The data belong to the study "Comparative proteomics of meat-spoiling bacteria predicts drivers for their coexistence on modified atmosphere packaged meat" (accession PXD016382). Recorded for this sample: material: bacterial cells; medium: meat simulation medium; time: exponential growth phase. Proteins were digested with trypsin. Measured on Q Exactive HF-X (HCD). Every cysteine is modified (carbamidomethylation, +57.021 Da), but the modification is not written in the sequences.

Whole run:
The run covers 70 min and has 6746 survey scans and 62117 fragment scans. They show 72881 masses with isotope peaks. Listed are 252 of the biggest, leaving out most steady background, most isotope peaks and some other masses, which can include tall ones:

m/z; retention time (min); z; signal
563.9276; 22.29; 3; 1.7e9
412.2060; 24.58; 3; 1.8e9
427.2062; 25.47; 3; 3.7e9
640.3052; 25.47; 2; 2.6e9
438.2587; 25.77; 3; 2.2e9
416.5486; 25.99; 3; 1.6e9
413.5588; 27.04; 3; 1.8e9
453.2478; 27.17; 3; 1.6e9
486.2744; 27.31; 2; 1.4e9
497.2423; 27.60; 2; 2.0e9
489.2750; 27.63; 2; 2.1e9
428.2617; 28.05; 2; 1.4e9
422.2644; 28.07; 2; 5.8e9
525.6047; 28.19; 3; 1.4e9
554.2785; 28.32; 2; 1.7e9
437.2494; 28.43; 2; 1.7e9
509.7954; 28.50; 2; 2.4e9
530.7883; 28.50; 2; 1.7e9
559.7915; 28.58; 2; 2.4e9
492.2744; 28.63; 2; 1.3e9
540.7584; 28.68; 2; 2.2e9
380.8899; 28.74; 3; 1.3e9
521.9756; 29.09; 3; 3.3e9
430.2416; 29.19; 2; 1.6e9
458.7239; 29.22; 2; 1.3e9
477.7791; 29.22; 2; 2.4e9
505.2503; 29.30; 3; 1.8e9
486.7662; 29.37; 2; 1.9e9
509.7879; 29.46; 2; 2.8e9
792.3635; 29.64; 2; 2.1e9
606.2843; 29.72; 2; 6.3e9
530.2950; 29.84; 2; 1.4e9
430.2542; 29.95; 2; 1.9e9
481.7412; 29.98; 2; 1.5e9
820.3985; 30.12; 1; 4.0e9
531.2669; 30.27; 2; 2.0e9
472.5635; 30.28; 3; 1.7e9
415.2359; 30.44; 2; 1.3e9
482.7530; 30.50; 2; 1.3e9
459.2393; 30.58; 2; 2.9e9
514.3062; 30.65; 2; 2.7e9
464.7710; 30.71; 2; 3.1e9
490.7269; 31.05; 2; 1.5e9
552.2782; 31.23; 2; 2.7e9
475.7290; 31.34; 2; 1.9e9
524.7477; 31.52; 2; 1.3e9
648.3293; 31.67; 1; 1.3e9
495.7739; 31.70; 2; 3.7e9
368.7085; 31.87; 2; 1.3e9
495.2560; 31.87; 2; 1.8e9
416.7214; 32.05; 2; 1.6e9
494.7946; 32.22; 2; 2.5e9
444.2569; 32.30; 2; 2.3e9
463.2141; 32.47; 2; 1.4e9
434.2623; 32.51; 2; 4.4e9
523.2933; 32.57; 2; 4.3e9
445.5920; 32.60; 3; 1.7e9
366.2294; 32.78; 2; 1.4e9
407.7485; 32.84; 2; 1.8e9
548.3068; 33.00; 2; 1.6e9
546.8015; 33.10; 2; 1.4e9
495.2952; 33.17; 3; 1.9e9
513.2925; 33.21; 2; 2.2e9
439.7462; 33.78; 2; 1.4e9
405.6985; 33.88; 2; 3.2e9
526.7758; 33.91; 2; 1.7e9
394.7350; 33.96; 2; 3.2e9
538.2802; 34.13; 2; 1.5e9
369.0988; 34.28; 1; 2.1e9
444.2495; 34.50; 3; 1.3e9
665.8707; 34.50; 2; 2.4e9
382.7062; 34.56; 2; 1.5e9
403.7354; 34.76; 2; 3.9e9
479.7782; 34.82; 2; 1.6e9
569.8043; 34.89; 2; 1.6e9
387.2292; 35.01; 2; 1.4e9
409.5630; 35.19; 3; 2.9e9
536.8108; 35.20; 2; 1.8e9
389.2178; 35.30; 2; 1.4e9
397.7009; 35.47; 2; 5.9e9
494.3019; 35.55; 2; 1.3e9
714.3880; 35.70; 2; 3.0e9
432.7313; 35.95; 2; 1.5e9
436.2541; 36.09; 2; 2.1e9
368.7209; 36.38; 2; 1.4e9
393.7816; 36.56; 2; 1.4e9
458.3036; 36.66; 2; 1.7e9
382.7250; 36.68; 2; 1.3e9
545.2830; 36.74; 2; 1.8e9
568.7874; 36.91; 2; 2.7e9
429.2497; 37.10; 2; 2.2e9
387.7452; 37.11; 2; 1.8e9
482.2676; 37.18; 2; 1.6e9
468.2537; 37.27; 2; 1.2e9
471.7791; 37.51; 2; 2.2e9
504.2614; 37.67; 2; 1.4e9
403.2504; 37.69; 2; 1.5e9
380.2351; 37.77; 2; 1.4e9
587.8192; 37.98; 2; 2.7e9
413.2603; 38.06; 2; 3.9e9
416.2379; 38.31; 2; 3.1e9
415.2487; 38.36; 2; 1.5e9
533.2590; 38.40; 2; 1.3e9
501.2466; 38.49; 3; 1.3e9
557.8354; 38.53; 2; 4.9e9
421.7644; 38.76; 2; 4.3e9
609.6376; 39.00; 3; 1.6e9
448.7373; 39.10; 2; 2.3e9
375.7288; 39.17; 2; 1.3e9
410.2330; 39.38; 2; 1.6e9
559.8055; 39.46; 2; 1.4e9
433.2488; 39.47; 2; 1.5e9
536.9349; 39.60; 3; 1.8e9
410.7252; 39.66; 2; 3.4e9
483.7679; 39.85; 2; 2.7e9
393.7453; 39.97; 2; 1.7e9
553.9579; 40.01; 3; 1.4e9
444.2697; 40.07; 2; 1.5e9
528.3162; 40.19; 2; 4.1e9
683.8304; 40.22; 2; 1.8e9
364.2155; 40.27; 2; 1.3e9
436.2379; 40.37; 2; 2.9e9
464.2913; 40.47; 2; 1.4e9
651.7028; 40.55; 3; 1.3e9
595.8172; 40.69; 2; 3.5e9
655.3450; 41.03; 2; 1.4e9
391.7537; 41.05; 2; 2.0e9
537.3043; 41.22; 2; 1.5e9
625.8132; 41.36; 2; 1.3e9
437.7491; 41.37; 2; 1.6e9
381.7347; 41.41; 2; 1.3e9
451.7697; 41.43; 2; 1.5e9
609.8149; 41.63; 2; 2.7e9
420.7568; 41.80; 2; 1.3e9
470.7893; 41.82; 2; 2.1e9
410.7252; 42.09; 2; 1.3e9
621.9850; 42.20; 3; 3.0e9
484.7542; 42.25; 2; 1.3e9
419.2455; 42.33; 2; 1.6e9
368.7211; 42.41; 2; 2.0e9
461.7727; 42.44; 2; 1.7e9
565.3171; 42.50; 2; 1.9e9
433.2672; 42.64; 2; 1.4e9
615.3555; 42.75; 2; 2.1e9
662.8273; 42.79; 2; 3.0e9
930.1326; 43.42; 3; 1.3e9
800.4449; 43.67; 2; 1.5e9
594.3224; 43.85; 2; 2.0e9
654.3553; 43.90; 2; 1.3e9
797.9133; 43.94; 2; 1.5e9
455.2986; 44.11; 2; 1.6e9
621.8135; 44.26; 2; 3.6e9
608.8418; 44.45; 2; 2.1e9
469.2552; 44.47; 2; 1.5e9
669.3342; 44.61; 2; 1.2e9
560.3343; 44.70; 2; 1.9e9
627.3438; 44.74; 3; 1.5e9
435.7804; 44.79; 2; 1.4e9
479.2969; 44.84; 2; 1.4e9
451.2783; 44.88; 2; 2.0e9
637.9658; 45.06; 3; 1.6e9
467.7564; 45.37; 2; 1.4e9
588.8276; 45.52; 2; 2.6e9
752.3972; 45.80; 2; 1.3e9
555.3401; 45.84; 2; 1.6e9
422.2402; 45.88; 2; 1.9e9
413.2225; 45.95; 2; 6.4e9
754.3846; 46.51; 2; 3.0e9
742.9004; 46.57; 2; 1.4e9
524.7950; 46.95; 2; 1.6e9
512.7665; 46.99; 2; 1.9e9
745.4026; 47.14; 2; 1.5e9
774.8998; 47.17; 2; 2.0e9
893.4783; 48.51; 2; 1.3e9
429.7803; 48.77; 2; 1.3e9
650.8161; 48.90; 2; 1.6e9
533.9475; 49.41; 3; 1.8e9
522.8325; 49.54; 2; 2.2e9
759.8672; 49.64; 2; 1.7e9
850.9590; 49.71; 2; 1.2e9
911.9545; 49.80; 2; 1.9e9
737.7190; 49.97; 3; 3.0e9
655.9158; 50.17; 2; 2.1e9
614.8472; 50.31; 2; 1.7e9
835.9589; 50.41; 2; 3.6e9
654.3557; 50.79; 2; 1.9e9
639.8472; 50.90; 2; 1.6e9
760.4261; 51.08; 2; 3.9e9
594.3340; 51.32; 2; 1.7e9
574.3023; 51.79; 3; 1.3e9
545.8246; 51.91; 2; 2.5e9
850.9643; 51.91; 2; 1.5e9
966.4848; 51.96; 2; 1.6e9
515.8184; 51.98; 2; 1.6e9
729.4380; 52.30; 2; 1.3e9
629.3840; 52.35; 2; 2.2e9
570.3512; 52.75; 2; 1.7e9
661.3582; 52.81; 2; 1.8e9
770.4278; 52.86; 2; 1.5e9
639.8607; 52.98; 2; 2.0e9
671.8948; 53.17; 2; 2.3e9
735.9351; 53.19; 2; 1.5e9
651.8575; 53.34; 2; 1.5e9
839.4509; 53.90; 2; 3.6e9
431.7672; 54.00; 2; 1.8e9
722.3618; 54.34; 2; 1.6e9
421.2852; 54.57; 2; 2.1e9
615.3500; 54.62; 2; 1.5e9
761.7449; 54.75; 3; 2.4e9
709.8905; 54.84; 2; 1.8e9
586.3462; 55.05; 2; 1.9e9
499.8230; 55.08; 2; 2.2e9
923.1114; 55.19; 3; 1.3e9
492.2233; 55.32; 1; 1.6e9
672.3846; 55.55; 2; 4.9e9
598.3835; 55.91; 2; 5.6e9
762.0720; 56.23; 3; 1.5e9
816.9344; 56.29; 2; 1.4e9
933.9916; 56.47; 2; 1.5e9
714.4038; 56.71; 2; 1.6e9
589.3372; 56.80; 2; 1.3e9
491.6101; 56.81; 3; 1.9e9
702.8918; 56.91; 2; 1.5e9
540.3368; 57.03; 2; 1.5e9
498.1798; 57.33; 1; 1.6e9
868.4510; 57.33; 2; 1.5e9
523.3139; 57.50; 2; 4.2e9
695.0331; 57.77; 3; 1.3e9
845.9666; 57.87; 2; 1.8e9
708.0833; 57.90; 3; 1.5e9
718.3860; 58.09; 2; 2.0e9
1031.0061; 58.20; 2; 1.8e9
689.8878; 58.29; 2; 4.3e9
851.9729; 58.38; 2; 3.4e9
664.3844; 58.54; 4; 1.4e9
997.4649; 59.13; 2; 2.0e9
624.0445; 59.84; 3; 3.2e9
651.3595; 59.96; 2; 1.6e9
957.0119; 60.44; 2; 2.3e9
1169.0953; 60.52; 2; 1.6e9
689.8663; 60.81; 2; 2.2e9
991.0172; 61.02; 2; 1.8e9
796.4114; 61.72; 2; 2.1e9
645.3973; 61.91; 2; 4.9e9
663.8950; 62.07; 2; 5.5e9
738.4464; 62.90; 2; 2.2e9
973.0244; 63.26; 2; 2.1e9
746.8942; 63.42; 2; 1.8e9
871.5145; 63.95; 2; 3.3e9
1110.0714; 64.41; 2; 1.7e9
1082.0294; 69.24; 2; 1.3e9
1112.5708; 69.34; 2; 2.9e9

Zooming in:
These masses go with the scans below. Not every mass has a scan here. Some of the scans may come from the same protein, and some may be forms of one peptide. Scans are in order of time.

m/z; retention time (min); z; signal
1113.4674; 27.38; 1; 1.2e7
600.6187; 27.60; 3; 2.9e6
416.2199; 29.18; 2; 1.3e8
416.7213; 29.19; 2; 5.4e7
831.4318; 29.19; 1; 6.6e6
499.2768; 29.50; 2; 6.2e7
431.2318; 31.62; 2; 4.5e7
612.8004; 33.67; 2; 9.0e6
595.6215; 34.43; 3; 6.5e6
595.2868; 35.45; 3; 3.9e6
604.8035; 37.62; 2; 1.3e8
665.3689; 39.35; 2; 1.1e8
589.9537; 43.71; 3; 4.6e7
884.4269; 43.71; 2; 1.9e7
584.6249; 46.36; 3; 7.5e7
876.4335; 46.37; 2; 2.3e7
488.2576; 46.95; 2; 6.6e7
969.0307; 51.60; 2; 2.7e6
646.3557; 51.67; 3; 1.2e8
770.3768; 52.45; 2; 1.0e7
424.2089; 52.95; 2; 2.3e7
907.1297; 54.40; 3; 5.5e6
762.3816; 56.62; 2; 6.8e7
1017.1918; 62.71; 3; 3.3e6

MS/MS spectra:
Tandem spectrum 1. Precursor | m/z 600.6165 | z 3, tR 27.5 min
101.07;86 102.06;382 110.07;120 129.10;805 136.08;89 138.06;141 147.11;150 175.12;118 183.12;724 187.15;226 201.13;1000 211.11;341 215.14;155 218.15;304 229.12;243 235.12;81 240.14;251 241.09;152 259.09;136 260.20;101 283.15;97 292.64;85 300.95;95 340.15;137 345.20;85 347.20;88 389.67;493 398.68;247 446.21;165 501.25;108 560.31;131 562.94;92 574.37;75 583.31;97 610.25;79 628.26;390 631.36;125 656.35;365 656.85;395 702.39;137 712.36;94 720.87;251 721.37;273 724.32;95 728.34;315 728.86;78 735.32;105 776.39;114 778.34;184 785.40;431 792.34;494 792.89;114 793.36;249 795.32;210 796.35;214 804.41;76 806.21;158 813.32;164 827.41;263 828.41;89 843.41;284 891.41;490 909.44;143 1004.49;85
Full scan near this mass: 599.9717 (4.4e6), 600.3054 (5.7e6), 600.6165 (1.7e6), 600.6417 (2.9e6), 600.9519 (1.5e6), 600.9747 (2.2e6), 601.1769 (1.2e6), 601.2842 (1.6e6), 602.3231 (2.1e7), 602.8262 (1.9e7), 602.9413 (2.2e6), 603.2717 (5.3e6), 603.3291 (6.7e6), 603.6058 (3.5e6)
Best match: HPANM[Oxidation]QTIVGSM[Oxidation]NPDR, probability 90%
Protein: a variant or close relative of Aldo/keto reductase (MX635_03140, A0AAW8R6K4)
Fragment annotation:
* 101.07 = imm(Q)
* 110.07 = imm(H)
* 175.12 = y1+
* 235.12 = b2+
* 389.67 = b7-H2O++
* 398.68 = b7++
* 446.21 = y8++
* 501.25 = y4+
* 728.34 = y7-CH4SO+
* 735.32 = y6+
* 778.34 = b7-H2O+
* 792.34 = y7+
* 796.35 = b7+
* 827.41 = y8-CH4SO+
* 891.41 = y8+
* 909.44 = b8+
* 1004.49 = y9+

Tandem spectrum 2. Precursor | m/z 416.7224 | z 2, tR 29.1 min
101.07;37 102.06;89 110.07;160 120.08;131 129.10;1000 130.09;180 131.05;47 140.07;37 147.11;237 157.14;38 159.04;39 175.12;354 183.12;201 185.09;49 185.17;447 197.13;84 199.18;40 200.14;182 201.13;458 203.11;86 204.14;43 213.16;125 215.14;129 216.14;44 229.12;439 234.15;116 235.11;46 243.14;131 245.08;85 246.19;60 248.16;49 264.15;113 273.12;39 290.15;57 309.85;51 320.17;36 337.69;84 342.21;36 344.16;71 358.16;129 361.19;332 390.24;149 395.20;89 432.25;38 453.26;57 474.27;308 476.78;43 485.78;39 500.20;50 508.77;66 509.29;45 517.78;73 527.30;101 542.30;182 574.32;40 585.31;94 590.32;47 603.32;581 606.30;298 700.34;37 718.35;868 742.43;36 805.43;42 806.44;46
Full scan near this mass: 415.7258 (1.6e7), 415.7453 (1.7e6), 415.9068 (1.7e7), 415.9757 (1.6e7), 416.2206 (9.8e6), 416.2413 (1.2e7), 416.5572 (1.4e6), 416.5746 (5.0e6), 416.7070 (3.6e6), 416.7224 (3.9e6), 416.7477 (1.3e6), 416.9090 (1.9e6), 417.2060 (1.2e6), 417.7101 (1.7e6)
Best match: IDEIADR isolated at M+1, probability 99%
Protein: Aldo/keto reductase (MX635_03140, A0AAW8R6K4)
Fragment annotation:
* 102.06 = imm(E)
* 175.12 = y1+
* 201.13 = a2+
* 229.12 = b2+
* 273.12 = y2-NH3+
* 290.15 = y2+
* 344.16 = y3-NH3+
* 358.16 = b3+
* 361.19 = y3+
* 474.27 = y4+
* 585.31 = y5-H2O+
* 603.32 = y5+
* 700.34 = y6-H2O+
* 718.35 = y6+

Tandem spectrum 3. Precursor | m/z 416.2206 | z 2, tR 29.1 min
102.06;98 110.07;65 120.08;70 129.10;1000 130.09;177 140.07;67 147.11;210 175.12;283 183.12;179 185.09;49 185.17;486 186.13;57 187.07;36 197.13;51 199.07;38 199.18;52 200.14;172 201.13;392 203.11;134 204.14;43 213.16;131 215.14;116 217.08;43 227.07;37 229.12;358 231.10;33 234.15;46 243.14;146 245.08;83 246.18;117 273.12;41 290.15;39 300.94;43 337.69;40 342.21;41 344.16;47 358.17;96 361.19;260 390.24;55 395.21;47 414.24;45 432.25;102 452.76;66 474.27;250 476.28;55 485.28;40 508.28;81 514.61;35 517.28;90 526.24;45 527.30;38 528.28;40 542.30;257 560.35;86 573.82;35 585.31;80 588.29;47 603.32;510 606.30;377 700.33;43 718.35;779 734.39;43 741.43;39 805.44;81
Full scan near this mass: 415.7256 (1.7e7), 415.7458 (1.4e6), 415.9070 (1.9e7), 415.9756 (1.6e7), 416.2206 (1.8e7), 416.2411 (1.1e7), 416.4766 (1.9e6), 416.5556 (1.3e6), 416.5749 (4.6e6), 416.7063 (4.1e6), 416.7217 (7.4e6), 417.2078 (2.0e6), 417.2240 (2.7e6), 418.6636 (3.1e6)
Best match: IDEIADR, probability 95%
Protein: Aldo/keto reductase (MX635_03140, A0AAW8R6K4)
Fragment annotation:
* 102.06 = imm(E)
* 175.12 = y1+
* 201.13 = a2+
* 229.12 = b2+
* 273.12 = y2-NH3+
* 290.15 = y2+
* 344.16 = y3-NH3+
* 358.17 = b3+
* 361.19 = y3+
* 474.27 = y4+
* 585.31 = y5-H2O+
* 603.32 = y5+
* 700.33 = y6-H2O+
* 718.35 = y6+
Another precursor seems to contribute: VLEVAKPGM[Oxidation]TGK (3+, m/z 415.91): y1+ 147.11, y2+ 204.14, b2+ 213.16, b3+ 342.21, y6+ 606.30, y7+ 734.39, y8+ 805.44

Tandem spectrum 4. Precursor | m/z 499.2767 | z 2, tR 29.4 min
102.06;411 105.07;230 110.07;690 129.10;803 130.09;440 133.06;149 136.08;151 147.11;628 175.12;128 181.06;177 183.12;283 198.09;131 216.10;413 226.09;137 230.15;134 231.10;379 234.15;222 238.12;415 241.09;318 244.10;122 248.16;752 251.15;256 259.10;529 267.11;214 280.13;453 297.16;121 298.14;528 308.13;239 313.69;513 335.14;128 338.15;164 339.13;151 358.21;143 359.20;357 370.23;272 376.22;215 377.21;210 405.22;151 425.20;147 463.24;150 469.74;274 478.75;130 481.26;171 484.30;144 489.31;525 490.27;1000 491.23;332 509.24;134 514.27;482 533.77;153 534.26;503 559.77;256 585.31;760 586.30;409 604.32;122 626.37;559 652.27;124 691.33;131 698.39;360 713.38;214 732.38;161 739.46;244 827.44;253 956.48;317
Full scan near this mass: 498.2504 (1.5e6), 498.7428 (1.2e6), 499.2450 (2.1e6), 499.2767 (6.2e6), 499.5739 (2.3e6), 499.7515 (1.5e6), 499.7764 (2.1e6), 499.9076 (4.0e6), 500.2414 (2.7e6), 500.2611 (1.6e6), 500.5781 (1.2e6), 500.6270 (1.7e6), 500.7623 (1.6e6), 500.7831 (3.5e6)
Best match: EEIHLQTK, probability 99%
Protein: Aldo/keto reductase (MX635_03140, A0AAW8R6K4)
Fragment annotation:
* 102.06 = a1+
* 110.07 = imm(H)
* 129.10 = y1-H2O+
* 130.09 = y1-NH3+
* 147.11 = y1+
* 230.15 = y2-H2O+
* 231.10 = a2+
* 241.09 = b2-H2O+
* 248.16 = y2+
* 251.15 = IH internal
* 259.10 = b2+
* 313.69 = y5++
* 358.21 = y3-H2O+
* 359.20 = y3-NH3+
* 370.23 = y6++
* 376.22 = y3+
* 489.31 = y4+
* 490.27 = precursor-H2O++
* 491.23 = b4-H2O+
* 509.24 = b4+
* 604.32 = b5-H2O+
* 626.37 = y5+
* 732.38 = b6-H2O+
* 739.46 = y6+

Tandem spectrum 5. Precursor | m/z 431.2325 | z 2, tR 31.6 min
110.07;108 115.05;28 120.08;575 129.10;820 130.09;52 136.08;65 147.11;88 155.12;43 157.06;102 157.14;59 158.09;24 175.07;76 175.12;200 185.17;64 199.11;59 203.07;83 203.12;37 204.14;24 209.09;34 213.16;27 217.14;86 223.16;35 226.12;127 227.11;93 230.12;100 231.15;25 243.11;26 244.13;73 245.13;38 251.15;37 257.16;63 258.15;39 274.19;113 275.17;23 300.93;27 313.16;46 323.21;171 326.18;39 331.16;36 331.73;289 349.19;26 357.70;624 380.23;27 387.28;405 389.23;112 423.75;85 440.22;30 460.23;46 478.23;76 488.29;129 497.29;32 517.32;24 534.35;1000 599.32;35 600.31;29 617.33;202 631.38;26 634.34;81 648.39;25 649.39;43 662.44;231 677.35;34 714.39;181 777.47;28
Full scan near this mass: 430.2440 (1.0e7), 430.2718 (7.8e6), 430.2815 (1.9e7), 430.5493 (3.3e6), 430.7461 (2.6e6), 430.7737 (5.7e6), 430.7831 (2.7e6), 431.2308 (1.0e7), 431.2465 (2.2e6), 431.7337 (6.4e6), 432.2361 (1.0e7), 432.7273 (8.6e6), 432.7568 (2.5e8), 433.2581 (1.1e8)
Best match: FPEVNQK, probability 98%
Protein: Aldo/keto reductase (MX635_03140, A0AAW8R6K4)
Fragment annotation:
* 120.08 = imm(F)
* 129.10 = y1-H2O+
* 130.09 = y1-NH3+
* 147.11 = y1+
* 217.14 = a2+
* 245.13 = b2+
* 257.16 = y2-H2O+
* 258.15 = y2-NH3+
* 275.17 = y2+
* 326.18 = PEV internal
* 349.19 = y6-NH3++
* 357.70 = y6++
* 440.22 = PEVN internal
* 488.29 = y4+
* 599.32 = y5-H2O+
* 600.31 = y5-NH3+
* 617.33 = y5+
* 714.39 = y6+

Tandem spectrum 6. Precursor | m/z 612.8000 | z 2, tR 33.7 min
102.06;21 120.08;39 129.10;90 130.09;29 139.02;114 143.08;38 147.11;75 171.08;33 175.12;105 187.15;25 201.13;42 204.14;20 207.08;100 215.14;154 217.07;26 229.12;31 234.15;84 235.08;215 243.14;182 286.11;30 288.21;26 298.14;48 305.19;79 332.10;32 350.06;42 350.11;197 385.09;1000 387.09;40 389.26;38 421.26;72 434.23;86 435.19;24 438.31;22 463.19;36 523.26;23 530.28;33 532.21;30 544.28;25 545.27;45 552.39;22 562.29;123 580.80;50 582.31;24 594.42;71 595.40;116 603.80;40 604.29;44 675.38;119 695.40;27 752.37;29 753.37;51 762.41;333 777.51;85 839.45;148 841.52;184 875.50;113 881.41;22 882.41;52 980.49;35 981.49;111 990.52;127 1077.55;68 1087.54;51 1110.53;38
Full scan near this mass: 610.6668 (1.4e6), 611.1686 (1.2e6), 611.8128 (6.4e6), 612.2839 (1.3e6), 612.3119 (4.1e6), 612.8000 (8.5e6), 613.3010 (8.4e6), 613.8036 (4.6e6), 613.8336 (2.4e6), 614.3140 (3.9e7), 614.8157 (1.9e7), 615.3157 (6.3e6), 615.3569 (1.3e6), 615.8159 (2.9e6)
Best match: M[Oxidation]SDLSIQEASK, probability 99%
Protein: Aldo/keto reductase (MX635_03140, A0AAW8R6K4)
Fragment annotation:
* 102.06 = imm(E)
* 129.10 = y1-H2O+
* 130.09 = y1-NH3+
* 147.11 = y1+
* 171.08 = b2-CH4SO+
* 207.08 = a2+
* 217.07 = b2-H2O+
* 234.15 = y2+
* 235.08 = b2+
* 286.11 = b3-CH4SO+
* 305.19 = y3+
* 332.10 = b3-H2O+
* 350.11 = b3+
* 434.23 = y4+
* 463.19 = b4+
* 530.28 = y10-H2O++
* 532.21 = b5-H2O+
* 544.28 = y5-H2O+
* 545.27 = y5-NH3+
* 562.29 = y5+
* 580.80 = precursor-CH4SO++
* 603.80 = precursor-H2O++
* 604.29 = precursor-H2O++ 13C
* 675.38 = y6+
* 762.41 = y7+
* 875.50 = y8+
* 990.52 = y9+
* 1077.55 = y10+

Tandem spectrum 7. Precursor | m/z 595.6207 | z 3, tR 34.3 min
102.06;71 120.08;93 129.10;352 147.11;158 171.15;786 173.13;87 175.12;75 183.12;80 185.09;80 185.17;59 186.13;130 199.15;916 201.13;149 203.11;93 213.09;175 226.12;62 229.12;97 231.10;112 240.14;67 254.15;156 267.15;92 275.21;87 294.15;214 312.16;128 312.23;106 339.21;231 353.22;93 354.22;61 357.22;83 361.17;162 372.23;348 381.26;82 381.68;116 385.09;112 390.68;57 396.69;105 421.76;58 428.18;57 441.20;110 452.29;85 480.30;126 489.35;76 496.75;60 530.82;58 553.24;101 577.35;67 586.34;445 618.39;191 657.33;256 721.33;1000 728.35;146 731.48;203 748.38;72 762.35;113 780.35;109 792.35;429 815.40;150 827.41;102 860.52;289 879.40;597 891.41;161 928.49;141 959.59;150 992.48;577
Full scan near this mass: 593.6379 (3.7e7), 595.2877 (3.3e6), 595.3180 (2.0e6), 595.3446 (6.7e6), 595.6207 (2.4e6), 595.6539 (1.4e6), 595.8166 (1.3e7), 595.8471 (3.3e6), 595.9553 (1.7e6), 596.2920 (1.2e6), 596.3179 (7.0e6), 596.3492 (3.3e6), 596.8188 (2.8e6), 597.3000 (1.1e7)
Best match: HPANMQTIVGSM[Oxidation]NPDR isolated at M+1, probability 50%; or another sequence or form, probability 50%
Protein: a variant or close relative of Aldo/keto reductase (MX635_03140, A0AAW8R6K4), if the peptide is right
Fragment annotation:
* 175.12 = y1+
* 381.68 = b7-H2O++
* 390.68 = b7++
* 762.35 = b7-H2O+
* 780.35 = b7+
* 827.41 = y8-CH4SO+
* 891.41 = y8+

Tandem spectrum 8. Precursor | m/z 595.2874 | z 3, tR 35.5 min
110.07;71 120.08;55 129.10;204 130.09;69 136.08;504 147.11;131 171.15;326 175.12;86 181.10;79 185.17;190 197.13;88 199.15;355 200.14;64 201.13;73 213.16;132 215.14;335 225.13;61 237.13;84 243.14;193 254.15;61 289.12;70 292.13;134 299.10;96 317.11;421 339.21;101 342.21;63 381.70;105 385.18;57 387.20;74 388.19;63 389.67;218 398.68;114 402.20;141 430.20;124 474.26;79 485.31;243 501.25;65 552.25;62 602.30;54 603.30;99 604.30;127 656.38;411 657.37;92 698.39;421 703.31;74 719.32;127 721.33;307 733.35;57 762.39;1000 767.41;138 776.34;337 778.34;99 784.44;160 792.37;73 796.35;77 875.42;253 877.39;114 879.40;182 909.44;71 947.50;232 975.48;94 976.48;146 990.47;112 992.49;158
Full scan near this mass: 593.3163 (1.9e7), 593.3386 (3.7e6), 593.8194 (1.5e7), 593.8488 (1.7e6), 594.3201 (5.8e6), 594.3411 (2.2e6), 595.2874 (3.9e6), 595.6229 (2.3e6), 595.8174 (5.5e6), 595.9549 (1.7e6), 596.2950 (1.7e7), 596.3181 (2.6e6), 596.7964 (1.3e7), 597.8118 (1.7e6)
Against scan 1, this peptide measures about 15.99 Da lighter. The peaks in common include scan 1's b7+, b7++, b8+, y1+ and y4+. Moved by the same mass: that scan's y6+ to 719.32, y7+ to 776.34, y8+ to 875.42.
Best match: HPANM[Oxidation]QTIVGSMNPDR, probability 90%
Protein: a variant or close relative of Aldo/keto reductase (MX635_03140, A0AAW8R6K4)
Fragment annotation:
* 110.07 = imm(H)
* 175.12 = y1+
* 387.20 = y3+
* 389.67 = b7-H2O++
* 398.68 = b7++
* 501.25 = y4+
* 719.32 = y6+
* 776.34 = y7+
* 778.34 = b7-H2O+
* 796.35 = b7+
* 875.42 = y8+
* 909.44 = b8+

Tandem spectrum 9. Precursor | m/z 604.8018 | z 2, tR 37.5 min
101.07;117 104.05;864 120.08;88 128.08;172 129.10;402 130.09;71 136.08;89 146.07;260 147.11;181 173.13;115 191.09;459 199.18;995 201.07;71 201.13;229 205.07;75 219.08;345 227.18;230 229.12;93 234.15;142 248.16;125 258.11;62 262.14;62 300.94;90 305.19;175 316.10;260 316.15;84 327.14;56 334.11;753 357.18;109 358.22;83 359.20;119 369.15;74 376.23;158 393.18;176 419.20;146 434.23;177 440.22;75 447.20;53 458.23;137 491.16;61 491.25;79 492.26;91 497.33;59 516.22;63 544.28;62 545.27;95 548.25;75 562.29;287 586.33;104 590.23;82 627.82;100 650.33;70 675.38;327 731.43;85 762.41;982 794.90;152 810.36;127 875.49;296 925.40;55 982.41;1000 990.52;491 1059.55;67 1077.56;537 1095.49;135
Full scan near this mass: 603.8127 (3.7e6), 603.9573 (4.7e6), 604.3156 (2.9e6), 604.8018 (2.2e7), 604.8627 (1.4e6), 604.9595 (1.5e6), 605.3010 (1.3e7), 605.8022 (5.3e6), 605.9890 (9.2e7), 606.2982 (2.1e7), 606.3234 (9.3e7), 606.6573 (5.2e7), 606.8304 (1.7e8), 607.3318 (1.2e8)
Compared with scan 6, the neutral mass is about 16.00 Da lighter. Recurring here: that scan's y3+, y4+, y5+, y6+, y7+, y8+, y9+ and y10+. Moved by the same mass: that scan's b2+ to 219.08, b3+ to 334.11, b4+ to 447.20.
Best match: MSDLSIQEASK, probability 99%
Protein: Aldo/keto reductase (MX635_03140, A0AAW8R6K4)
Fragment annotation:
* 101.07 = imm(Q)
* 104.05 = imm(M)
* 129.10 = y1-H2O+
* 130.09 = y1-NH3+
* 147.11 = y1+
* 173.13 = LS-CO internal
* 191.09 = a2+
* 201.07 = b2-H2O+
* 201.13 = LS internal
* 219.08 = b2+
* 229.12 = DL internal
* 234.15 = y2+
* 258.11 = QE internal
* 305.19 = y3+
* 316.10 = b3-H2O+
* 316.15 = SDL internal
* 334.11 = b3+
* 419.20 = a4+
* 434.23 = y4+
* 447.20 = b4+
* 458.23 = SIQE internal
* 516.22 = b5-H2O+
* 544.28 = y5-H2O+
* 545.27 = y5-NH3+
* 562.29 = y5+
* 675.38 = y6+
* 762.41 = y7+
* 875.49 = y8+
* 990.52 = y9+
* 1059.55 = y10-H2O+
* 1077.56 = y10+

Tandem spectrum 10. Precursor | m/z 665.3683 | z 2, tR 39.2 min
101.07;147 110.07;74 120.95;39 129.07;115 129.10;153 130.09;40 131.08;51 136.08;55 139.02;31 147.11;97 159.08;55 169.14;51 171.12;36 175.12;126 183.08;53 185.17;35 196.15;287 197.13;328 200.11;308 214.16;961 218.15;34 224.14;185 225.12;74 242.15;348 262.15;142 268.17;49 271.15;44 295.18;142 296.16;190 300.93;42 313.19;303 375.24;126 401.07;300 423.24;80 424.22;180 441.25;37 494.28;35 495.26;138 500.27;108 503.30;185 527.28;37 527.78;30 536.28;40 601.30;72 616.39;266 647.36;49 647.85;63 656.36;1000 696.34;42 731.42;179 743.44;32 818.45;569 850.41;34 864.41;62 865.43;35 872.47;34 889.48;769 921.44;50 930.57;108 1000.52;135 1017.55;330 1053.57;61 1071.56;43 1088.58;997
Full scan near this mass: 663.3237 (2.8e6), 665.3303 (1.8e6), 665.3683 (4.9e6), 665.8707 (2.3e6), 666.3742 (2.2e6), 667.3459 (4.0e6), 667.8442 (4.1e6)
Best match: QIAQASDIQLSR, probability 99%
Protein: Aldo/keto reductase (MX635_03140, A0AAW8R6K4)
Fragment annotation:
* 101.07 = a1+
* 131.08 = AS-CO internal
* 159.08 = AS internal
* 175.12 = y1+
* 200.11 = AQ internal
* 214.16 = a2+
* 224.14 = b2-H2O+
* 225.12 = b2-NH3+
* 242.15 = b2+
* 262.15 = y2+
* 271.15 = AQA internal
* 295.18 = b3-H2O+
* 296.16 = b3-NH3+
* 313.19 = b3+
* 375.24 = y3+
* 423.24 = b4-H2O+
* 424.22 = b4-NH3+
* 441.25 = b4+
* 494.28 = b5-H2O+
* 495.26 = b5-NH3+
* 500.27 = y9-H2O++
* 503.30 = y4+
* 536.28 = y10-NH3++
* 616.39 = y5+
* 656.36 = precursor-H2O++
* 696.34 = b7-H2O+
* 731.42 = y6+
* 818.45 = y7+
* 872.47 = y8-NH3+
* 889.48 = y8+
* 1000.52 = y9-NH3+
* 1017.55 = y9+
* 1071.56 = y10-NH3+
* 1088.58 = y10+

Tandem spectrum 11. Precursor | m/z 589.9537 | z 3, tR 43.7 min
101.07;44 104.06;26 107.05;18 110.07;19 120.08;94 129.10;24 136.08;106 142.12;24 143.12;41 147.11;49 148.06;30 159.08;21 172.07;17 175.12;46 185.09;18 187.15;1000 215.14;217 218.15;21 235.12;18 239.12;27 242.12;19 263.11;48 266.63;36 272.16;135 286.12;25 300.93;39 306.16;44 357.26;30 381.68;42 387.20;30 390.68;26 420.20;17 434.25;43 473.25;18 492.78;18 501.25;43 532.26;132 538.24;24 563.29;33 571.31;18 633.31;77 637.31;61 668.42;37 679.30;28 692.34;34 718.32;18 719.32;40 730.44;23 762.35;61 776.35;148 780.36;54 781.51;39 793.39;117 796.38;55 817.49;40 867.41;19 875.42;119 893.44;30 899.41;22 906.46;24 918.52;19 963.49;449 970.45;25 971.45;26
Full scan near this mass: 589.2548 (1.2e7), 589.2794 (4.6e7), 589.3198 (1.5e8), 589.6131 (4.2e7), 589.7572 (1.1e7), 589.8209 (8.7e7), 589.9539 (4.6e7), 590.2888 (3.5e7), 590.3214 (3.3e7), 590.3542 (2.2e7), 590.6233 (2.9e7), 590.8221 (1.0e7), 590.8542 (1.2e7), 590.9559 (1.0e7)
Compared with scan 8, the neutral mass is about 16.00 Da lighter. Recurring here: scan 8's y1+, y3+, y4+, y6+, y7+ and y8+. Shifted by that mass, divided by the ion's charge: that scan's b7+ to 780.36, b7++ to 390.68, b8+ to 893.44.
Best match: HPANMQTIVGSMNPDR, probability 99%
Protein: a variant or close relative of Aldo/keto reductase (MX635_03140, A0AAW8R6K4)
Fragment annotation:
* 101.07 = imm(Q)
* 104.06 = imm(M)
* 110.07 = imm(H)
* 175.12 = y1+
* 235.12 = b2+
* 306.16 = b3+
* 381.68 = b7-H2O++
* 387.20 = y3+
* 390.68 = b7++
* 420.20 = b4+
* 501.25 = y4+
* 679.30 = b6+
* 719.32 = y6+
* 762.35 = b7-H2O+
* 776.35 = y7+
* 780.36 = b7+
* 875.42 = y8+
* 893.44 = b8+
Another precursor seems to contribute: THNQGVFDAYTPEMR (3+, m/z 589.28): b2+ 239.12, y4+ 532.26, b5+ 538.24, y5+ 633.31, b6+ 637.31, y6+ 796.38, y7+ 867.41, b8+ 899.41, b9+ 970.45

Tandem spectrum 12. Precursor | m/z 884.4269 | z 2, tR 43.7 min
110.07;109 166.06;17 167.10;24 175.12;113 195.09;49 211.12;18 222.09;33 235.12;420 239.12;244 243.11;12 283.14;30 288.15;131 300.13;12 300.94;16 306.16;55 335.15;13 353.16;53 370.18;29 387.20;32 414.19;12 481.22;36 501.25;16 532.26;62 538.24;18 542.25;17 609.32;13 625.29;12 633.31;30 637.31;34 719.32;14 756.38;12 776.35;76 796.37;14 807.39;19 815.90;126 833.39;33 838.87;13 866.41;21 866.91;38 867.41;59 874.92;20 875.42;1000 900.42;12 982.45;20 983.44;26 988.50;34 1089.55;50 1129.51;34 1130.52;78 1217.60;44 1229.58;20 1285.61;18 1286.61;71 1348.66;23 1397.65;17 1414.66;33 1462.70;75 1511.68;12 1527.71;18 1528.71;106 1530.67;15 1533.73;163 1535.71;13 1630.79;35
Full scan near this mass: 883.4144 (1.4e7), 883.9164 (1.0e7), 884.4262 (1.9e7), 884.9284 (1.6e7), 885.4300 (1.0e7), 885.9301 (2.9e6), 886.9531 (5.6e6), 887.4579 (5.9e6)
Same neutral mass as scan 11, in a different charge state and at about the same time. The peaks in common include that scan's b2+, b3+, y1+, y3+, y4+, y6+ and y7+.
Best match: HPANMQTIVGSMNPDR, probability 99%
Protein: a variant or close relative of Aldo/keto reductase (MX635_03140, A0AAW8R6K4)
Fragment annotation:
* 110.07 = imm(H)
* 175.12 = y1+
* 235.12 = b2+
* 283.14 = PAN internal
* 288.15 = b3-H2O+
* 306.16 = b3+
* 370.18 = y3-NH3+
* 387.20 = y3+
* 414.19 = PANM internal
* 501.25 = y4+
* 542.25 = PANMQ internal
* 719.32 = y6+
* 776.35 = y7+
* 807.39 = y15-NH3++
* 815.90 = y15++
* 875.42 = precursor-H2O++
* 988.50 = y9+
* 1089.55 = y10+
* 1217.60 = y11+
* 1348.66 = y12+
* 1462.70 = y13+
* 1533.73 = y14+
* 1630.79 = y15+
Another precursor seems to contribute: THNQGVFDAYTPEMR (2+, m/z 883.41): b2+ 239.12, b3+ 353.16, b4+ 481.22, y4+ 532.26, b5+ 538.24, y5+ 633.31, b6+ 637.31, y6+ 796.37, y7+ 867.41, y8+ 982.45, y9+ 1129.51, y13+ 1527.71

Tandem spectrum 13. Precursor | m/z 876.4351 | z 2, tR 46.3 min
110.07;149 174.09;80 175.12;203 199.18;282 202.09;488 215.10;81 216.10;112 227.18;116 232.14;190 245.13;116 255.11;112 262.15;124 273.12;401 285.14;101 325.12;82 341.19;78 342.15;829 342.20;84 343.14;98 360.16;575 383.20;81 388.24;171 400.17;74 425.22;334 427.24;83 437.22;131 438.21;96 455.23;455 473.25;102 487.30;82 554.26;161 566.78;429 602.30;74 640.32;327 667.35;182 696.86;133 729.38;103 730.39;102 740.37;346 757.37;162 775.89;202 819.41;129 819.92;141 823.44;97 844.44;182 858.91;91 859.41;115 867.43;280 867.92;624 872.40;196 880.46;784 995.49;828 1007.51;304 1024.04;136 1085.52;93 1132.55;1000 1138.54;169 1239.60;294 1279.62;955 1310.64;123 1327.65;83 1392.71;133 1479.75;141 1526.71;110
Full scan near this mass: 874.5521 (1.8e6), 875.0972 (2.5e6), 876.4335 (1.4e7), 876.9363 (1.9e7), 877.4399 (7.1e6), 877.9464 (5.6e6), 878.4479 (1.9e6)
Best match: NSASIFHDGGVLEYSR, probability 99%
Protein: Aldo/keto reductase (MX635_03140, A0AAW8R6K4)
Fragment annotation:
* 110.07 = imm(H)
* 174.09 = a2+
* 175.12 = y1+
* 202.09 = b2+
* 245.13 = a3+
* 255.11 = b3-H2O+
* 262.15 = y2+
* 273.12 = b3+
* 285.14 = FH internal
* 342.15 = b4-H2O+
* 360.16 = b4+
* 400.17 = FHD internal
* 425.22 = y3+
* 455.23 = b5-H2O+
* 473.25 = b5+
* 554.26 = y4+
* 566.78 = y10++
* 602.30 = b6-H2O+
* 640.32 = y11++
* 667.35 = y5+
* 696.86 = y12++
* 729.38 = a7+
* 740.37 = y13++
* 757.37 = b7+
* 775.89 = y14++
* 819.41 = y15++
* 819.92 = y15++ 13C
* 823.44 = y7+
* 867.43 = precursor-H2O++
* 867.92 = precursor-NH3++
* 872.40 = b8+
* 880.46 = y8+
* 995.49 = y9+
* 1085.52 = b11+
* 1132.55 = y10+
* 1279.62 = y11+
* 1327.65 = b13+
* 1392.71 = y12+
* 1479.75 = y13+
Another precursor seems to contribute: LIDTATMYNNEVGVGR (2+, m/z 876.95): b2+ 227.18, y2+ 232.14, b3+ 342.20, y4+ 388.24, y5+ 487.30, y8+ 844.44, y9+ 1007.51, y10+ 1138.54, y11+ 1239.60, y12+ 1310.64, y14+ 1526.71

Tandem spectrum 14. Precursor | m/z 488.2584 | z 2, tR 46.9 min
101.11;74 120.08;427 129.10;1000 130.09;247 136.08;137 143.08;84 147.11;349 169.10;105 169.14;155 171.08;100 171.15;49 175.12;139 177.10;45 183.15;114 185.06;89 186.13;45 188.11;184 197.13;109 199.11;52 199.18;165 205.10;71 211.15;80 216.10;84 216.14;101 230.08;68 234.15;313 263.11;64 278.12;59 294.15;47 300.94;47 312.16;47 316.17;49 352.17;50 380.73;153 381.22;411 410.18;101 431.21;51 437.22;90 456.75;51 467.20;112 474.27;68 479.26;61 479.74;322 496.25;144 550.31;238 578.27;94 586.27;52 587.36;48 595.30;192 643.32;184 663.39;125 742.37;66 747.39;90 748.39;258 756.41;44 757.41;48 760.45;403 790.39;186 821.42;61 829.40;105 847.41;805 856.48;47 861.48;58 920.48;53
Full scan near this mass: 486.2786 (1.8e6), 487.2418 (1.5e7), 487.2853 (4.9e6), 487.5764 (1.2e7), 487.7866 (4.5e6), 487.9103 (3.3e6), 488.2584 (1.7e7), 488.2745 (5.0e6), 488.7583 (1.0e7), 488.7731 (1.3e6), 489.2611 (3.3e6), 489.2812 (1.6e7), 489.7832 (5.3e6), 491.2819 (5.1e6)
Best match: KGFFDFSK, probability 99%
Protein: Aldo/keto reductase (MX635_03140, A0AAW8R6K4)
Fragment annotation:
* 101.11 = a1+
* 120.08 = imm(F)
* 129.10 = y1-H2O+
* 130.09 = y1-NH3+
* 147.11 = y1+
* 169.10 = b2-NH3+
* 177.10 = GF-CO internal
* 186.13 = b2+
* 205.10 = GF internal
* 216.14 = y2-H2O+
* 234.15 = y2+
* 263.11 = FD internal
* 316.17 = b3-NH3+
* 352.17 = GFF internal
* 381.22 = y3+
* 410.18 = FFD internal
* 467.20 = GFFD internal
* 479.74 = precursor-NH3++
* 496.25 = y4+
* 578.27 = b5-NH3+
* 595.30 = b5+
* 643.32 = y5+
* 742.37 = b6+
* 790.39 = y6+
* 829.40 = b7+
* 847.41 = y7+

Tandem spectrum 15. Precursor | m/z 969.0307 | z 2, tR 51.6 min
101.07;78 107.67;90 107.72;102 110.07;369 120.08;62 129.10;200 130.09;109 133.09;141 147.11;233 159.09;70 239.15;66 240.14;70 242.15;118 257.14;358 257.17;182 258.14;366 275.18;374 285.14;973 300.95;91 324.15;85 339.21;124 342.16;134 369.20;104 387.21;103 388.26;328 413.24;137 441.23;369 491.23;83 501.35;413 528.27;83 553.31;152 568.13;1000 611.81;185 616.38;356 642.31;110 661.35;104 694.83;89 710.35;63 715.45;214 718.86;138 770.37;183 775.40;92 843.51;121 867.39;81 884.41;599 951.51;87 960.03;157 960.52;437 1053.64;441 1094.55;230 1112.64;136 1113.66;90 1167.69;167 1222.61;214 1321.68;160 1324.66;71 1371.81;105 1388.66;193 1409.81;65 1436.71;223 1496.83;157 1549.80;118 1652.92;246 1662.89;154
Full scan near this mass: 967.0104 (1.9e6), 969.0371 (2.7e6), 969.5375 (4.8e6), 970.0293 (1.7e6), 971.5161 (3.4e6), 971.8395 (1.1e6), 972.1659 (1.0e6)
Best match: HFGVSNQNPLQVDLLQK, probability 99%
Protein: Aldo/keto reductase (MX635_03140, A0AAW8R6K4)
Fragment annotation:
* 101.07 = imm(Q)
* 110.07 = imm(H)
* 120.08 = imm(F)
* 129.10 = y1-H2O+
* 130.09 = y1-NH3+
* 147.11 = y1+
* 242.15 = LQ internal
* 257.14 = a2+
* 257.17 = y2-H2O+
* 275.18 = y2+
* 285.14 = b2+
* 324.15 = b3-H2O+
* 339.21 = PLQ internal
* 342.16 = b3+
* 388.26 = y3+
* 413.24 = a4+
* 441.23 = b4+
* 501.35 = y4+
* 528.27 = b5+
* 553.31 = PLQVD internal
* 611.81 = b11++
* 616.38 = y5+
* 642.31 = b6+
* 661.35 = b12++
* 715.45 = y6+
* 718.86 = b13++
* 770.37 = b7+
* 775.40 = b14++
* 843.51 = y7+
* 867.39 = b8-NH3+
* 884.41 = b8+
* 960.03 = precursor-H2O++
* 960.52 = precursor-NH3++
* 1053.64 = y9+
* 1094.55 = b10+
* 1167.69 = y10+
* 1222.61 = b11+
* 1321.68 = b12+
* 1436.71 = b13+
* 1496.83 = y13+
* 1549.80 = b14+
* 1652.92 = y15+
* 1662.89 = b15+

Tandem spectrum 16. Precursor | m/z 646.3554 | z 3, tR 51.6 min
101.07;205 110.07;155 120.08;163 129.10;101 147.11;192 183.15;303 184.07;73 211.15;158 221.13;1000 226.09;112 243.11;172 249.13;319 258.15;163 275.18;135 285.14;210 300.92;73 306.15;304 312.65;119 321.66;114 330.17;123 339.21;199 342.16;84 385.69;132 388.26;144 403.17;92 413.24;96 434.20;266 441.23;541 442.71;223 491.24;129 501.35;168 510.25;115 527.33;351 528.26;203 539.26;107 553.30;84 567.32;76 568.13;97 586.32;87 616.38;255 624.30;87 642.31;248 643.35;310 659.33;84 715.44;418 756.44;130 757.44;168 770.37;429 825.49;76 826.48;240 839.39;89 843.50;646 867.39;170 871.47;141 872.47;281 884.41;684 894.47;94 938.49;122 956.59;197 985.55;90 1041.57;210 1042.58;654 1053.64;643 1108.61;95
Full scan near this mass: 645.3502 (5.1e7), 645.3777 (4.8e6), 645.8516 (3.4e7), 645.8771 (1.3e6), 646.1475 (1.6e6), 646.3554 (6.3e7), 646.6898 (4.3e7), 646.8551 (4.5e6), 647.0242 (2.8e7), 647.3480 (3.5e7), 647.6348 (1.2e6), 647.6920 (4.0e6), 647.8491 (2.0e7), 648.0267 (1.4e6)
The same neutral mass as scan 15, at another charge and at about the same time. Shared peaks include that scan's y1+, y2+, y3+, y4+, y5+, y6+, y7+ and y9+.
Best match: HFGVSNQNPLQVDLLQK, probability 99%
Protein: Aldo/keto reductase (MX635_03140, A0AAW8R6K4)
Fragment annotation:
* 101.07 = imm(Q)
* 110.07 = imm(H)
* 120.08 = imm(F)
* 129.10 = y1-H2O+
* 147.11 = y1+
* 183.15 = PL-CO internal
* 211.15 = PL internal
* 243.11 = NQ internal
* 258.15 = y2-NH3+
* 275.18 = y2+
* 285.14 = b2+
* 312.65 = b6-H2O++
* 321.66 = b6++
* 339.21 = PLQ internal
* 342.16 = b3+
* 385.69 = b7++
* 388.26 = y3+
* 413.24 = a4+
* 434.20 = b8-NH3++
* 441.23 = b4+
* 442.71 = b8++
* 491.24 = b9++
* 501.35 = y4+
* 510.25 = b5-H2O+
* 527.33 = y9++
* 528.26 = b5+
* 539.26 = b10-NH3++
* 553.30 = PLQVD internal
* 616.38 = y5+
* 624.30 = b6-H2O+
* 642.31 = b6+
* 715.44 = y6+
* 770.37 = b7+
* 825.49 = y7-H2O+
* 826.48 = y7-NH3+
* 843.50 = y7+
* 867.39 = b8-NH3+
* 884.41 = b8+
* 956.59 = y8+
* 1053.64 = y9+

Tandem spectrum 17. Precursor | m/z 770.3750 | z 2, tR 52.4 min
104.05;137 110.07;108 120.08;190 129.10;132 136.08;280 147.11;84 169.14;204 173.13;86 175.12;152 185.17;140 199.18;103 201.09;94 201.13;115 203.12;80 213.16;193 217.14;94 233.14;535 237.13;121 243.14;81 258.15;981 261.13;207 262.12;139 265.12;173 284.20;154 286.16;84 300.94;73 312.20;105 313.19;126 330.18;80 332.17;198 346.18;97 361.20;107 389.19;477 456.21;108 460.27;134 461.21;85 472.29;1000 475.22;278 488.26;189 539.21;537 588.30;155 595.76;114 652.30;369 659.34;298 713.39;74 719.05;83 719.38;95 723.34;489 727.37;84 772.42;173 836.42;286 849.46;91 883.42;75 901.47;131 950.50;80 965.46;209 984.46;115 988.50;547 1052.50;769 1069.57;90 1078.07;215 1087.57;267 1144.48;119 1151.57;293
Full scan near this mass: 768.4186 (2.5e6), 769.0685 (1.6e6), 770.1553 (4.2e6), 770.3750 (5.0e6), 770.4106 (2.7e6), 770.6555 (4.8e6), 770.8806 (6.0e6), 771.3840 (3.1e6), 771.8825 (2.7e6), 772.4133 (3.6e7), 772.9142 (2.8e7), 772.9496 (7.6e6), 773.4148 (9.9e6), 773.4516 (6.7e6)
Best match: SGLMVSEIALGCM[Oxidation]R, probability 90%
Protein: Aldo/keto reductase (MX635_03140, A0AAW8R6K4)
Fragment annotation:
* 104.05 = imm(M)
* 175.12 = y1+
* 258.15 = b3+
* 361.20 = a4+
* 389.19 = b4+
* 460.27 = a5+
* 475.22 = y4-CH4SO+
* 488.26 = b5+
* 539.21 = y4+
* 588.30 = y5-CH4SO+
* 652.30 = y5+
* 659.34 = y6-CH4SO+
* 723.34 = y6+
* 772.42 = y7-CH4SO+
* 836.42 = y7+
* 901.47 = y8-CH4SO+
* 965.46 = y8+
* 988.50 = y9-CH4SO+
* 1052.50 = y9+
* 1087.57 = y10-CH4SO+
* 1151.57 = y10+

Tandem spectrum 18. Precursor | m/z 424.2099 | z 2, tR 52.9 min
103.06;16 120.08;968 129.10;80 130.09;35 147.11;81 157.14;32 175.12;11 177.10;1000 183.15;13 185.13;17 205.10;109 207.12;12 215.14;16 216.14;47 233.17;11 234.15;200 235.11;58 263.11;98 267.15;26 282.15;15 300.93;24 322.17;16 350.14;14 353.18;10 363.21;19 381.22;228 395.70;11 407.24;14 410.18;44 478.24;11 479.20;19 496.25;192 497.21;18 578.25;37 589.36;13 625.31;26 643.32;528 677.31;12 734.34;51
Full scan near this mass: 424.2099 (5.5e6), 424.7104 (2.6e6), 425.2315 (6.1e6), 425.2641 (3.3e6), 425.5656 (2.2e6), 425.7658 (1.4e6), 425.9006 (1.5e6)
Against scan 14, this peptide measures about 128.10 Da lighter. Recurring here: that scan's y1+, y2+, y3+, y4+ and y5+.
Best match: GFFDFSK, probability 99%
Protein: Aldo/keto reductase (MX635_03140, A0AAW8R6K4)
Fragment annotation:
* 120.08 = imm(F)
* 129.10 = y1-H2O+
* 130.09 = y1-NH3+
* 147.11 = y1+
* 177.10 = a2+
* 205.10 = b2+
* 207.12 = FS-CO internal
* 216.14 = y2-H2O+
* 234.15 = y2+
* 235.11 = FS internal
* 263.11 = FD internal
* 322.17 = y5++
* 350.14 = DFS internal
* 363.21 = y3-H2O+
* 381.22 = y3+
* 395.70 = y6++
* 410.18 = FFD internal
* 478.24 = y4-H2O+
* 496.25 = y4+
* 497.21 = FDFS internal
* 625.31 = y5-H2O+
* 643.32 = y5+

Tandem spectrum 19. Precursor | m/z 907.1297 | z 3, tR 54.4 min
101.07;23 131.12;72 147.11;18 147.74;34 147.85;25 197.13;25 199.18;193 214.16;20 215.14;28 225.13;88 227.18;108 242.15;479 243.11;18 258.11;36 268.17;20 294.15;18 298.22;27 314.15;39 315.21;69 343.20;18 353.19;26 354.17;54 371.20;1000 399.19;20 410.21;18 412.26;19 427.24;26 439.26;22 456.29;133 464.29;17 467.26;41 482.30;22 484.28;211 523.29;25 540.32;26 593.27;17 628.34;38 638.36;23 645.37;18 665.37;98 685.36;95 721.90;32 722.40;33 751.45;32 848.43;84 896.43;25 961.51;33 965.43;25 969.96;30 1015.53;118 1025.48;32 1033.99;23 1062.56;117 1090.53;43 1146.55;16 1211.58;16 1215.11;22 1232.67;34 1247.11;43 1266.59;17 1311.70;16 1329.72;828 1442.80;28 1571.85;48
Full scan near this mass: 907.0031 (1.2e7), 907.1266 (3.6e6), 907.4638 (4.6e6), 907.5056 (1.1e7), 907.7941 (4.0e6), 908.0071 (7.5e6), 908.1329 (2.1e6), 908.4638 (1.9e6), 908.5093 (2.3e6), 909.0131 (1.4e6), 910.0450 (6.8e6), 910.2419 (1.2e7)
Best match: LIANQLQFGVMHTGMIDSGINANM[Oxidation]K, probability 90%
Protein: Aldo/keto reductase (MX635_03140, A0AAW8R6K4)
Fragment annotation:
* 101.07 = imm(Q)
* 147.11 = y1+
* 199.18 = a2+
* 227.18 = b2+
* 294.15 = y2+
* 298.22 = b3+
* 412.26 = b4+
* 523.29 = b5-NH3+
* 540.32 = b5+
* 593.27 = y5+
* 896.43 = y17++
* 965.43 = y9+
* 969.96 = y18++
* 1025.48 = y19-NH3++
* 1033.99 = y19++
* 1090.53 = y20++
* 1211.58 = y22++
* 1215.11 = y23-CH4SO++
* 1247.11 = y23++
* 1266.59 = y12+
Another precursor seems to contribute: LQEIPGITIYGPTDPAK (2+, m/z 907.00): b2+ 242.15, y3+ 315.21, b3+ 371.20, b4+ 484.28, y6+ 628.34, b6+ 638.36, y7+ 685.36, b7+ 751.45, y8+ 848.43, y9+ 961.51, y10+ 1062.56, y12+ 1232.67, y13+ 1329.72, y14+ 1442.80, y15+ 1571.85

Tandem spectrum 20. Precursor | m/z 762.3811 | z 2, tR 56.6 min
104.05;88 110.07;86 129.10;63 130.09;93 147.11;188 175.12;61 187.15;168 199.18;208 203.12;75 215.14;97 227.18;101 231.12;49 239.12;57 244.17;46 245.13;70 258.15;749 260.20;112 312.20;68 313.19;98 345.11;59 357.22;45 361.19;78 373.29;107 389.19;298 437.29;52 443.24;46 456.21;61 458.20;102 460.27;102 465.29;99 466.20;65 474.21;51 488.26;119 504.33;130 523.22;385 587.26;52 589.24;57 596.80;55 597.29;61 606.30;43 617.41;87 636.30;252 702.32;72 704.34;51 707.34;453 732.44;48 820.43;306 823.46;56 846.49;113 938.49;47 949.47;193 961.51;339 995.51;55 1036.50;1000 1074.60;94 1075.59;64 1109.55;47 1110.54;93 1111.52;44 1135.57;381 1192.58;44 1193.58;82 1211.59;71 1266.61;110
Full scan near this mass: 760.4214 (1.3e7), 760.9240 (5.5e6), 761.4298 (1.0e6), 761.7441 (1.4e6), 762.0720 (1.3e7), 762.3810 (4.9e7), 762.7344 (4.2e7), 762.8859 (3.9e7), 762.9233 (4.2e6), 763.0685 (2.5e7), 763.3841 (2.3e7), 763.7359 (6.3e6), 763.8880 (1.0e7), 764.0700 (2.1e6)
Against scan 17, this peptide measures about 15.99 Da lighter. Recurring here: scan 17's b3+, b4+, b5+ and y1+. Moved by the same mass: scan 17's y4+ to 523.22, y5+ to 636.30, y6+ to 707.34, y7+ to 820.43, y8+ to 949.47.
Best match: SGLMVSEIALGCMR, probability 99%
Protein: Aldo/keto reductase (MX635_03140, A0AAW8R6K4)
Fragment annotation:
* 104.05 = imm(M)
* 175.12 = y1+
* 203.12 = MV-CO internal
* 231.12 = MV internal
* 245.13 = LM internal
* 258.15 = b3+
* 361.19 = a4+
* 389.19 = b4+
* 460.27 = a5+
* 466.20 = y3+
* 488.26 = b5+
* 523.22 = y4+
* 636.30 = y5+
* 704.34 = b7+
* 707.34 = y6+
* 820.43 = y7+
* 949.47 = y8+
* 1036.50 = y9+
* 1135.57 = y10+
* 1266.61 = y11+

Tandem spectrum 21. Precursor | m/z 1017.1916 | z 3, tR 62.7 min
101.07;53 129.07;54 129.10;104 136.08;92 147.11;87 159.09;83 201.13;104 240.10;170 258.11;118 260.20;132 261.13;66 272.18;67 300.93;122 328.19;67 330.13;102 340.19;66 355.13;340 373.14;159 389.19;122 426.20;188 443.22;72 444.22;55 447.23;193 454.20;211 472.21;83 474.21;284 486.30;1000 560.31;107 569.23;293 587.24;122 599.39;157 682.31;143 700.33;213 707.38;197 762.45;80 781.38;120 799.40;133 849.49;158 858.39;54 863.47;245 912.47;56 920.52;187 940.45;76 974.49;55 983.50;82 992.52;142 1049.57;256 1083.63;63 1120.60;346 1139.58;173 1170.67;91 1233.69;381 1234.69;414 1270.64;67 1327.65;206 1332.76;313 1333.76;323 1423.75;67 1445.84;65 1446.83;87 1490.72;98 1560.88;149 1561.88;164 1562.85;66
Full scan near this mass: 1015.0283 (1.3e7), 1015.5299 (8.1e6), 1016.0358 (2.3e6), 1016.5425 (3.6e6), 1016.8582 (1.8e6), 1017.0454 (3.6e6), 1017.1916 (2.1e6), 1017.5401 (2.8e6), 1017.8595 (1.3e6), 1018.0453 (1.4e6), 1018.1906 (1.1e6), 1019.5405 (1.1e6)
Best match: LKEITIQAWSPYQYGMFEGVFLGNEK isolated at M+1, probability 75%; or LKEITIQAWSPYQ[Deamidated]YGMFEGVFLGNEK, probability 15%
A deamidated peptide is hard to tell from a heavier isotope of the unmodified one.
Protein: Aldo/keto reductase (MX635_03140, A0AAW8R6K4)
Fragment annotation (first sequence):
* 101.07 = imm(Q)
* 129.10 = y1-H2O+
* 136.08 = imm(Y)
* 147.11 = y1+
* 159.09 = imm(W)
* 447.23 = y4+
* 560.31 = y5+
* 707.38 = y6+
* 863.47 = y8+
* 992.52 = y9+
* 1083.63 = b9+
* 1139.58 = y10+
* 1170.67 = b10+
* 1270.64 = y11+
* 1327.65 = y12+
* 1490.72 = y13+

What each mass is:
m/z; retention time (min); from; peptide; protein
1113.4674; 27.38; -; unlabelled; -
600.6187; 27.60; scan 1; HPANM[Oxidation]QTIVGSM[Oxidation]NPDR; a variant or close relative of Aldo/keto reductase (A0AAW8R6K4)
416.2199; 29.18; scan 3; IDEIADR; Aldo/keto reductase (A0AAW8R6K4)
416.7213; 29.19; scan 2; IDEIADR isolated at M+1; Aldo/keto reductase (A0AAW8R6K4)
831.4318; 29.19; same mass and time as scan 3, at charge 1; IDEIADR; Aldo/keto reductase (A0AAW8R6K4)
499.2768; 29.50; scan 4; EEIHLQTK; Aldo/keto reductase (A0AAW8R6K4)
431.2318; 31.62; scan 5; FPEVNQK; Aldo/keto reductase (A0AAW8R6K4)
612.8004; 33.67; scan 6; M[Oxidation]SDLSIQEASK; Aldo/keto reductase (A0AAW8R6K4)
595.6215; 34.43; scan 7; HPANMQTIVGSM[Oxidation]NPDR isolated at M+1 (uncertain); a variant or close relative of Aldo/keto reductase (A0AAW8R6K4), if the peptide is right
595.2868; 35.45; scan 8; HPANM[Oxidation]QTIVGSMNPDR; a variant or close relative of Aldo/keto reductase (A0AAW8R6K4)
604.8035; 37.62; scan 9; MSDLSIQEASK; Aldo/keto reductase (A0AAW8R6K4)
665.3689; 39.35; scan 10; QIAQASDIQLSR; Aldo/keto reductase (A0AAW8R6K4)
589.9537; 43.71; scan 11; HPANMQTIVGSMNPDR; a variant or close relative of Aldo/keto reductase (A0AAW8R6K4)
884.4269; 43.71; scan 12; HPANMQTIVGSMNPDR; a variant or close relative of Aldo/keto reductase (A0AAW8R6K4)
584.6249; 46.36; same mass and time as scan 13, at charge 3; NSASIFHDGGVLEYSR; Aldo/keto reductase (A0AAW8R6K4)
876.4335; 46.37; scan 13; NSASIFHDGGVLEYSR; Aldo/keto reductase (A0AAW8R6K4)
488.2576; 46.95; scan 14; KGFFDFSK; Aldo/keto reductase (A0AAW8R6K4)
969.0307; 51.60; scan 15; HFGVSNQNPLQVDLLQK; Aldo/keto reductase (A0AAW8R6K4)
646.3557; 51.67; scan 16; HFGVSNQNPLQVDLLQK; Aldo/keto reductase (A0AAW8R6K4)
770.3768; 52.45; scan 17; SGLMVSEIALGCM[Oxidation]R; Aldo/keto reductase (A0AAW8R6K4)
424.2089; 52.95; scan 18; GFFDFSK; Aldo/keto reductase (A0AAW8R6K4)
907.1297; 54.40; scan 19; LIANQLQFGVMHTGMIDSGINANM[Oxidation]K; Aldo/keto reductase (A0AAW8R6K4)
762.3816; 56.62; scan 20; SGLMVSEIALGCMR; Aldo/keto reductase (A0AAW8R6K4)
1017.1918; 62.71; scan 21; LKEITIQAWSPYQYGMFEGVFLGNEK isolated at M+1 (uncertain); Aldo/keto reductase (A0AAW8R6K4)

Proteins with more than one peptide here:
- Scans 1, 2, 3, 4, 5, 6, 8, 9, 10, 11, 12, 13, 14, 15, 16, 17, 18, 19, 20 and 21: 13 peptides of Aldo/keto reductase (MX635_03140, A0AAW8R6K4) or of its close relatives. Scan 7 may belong here too.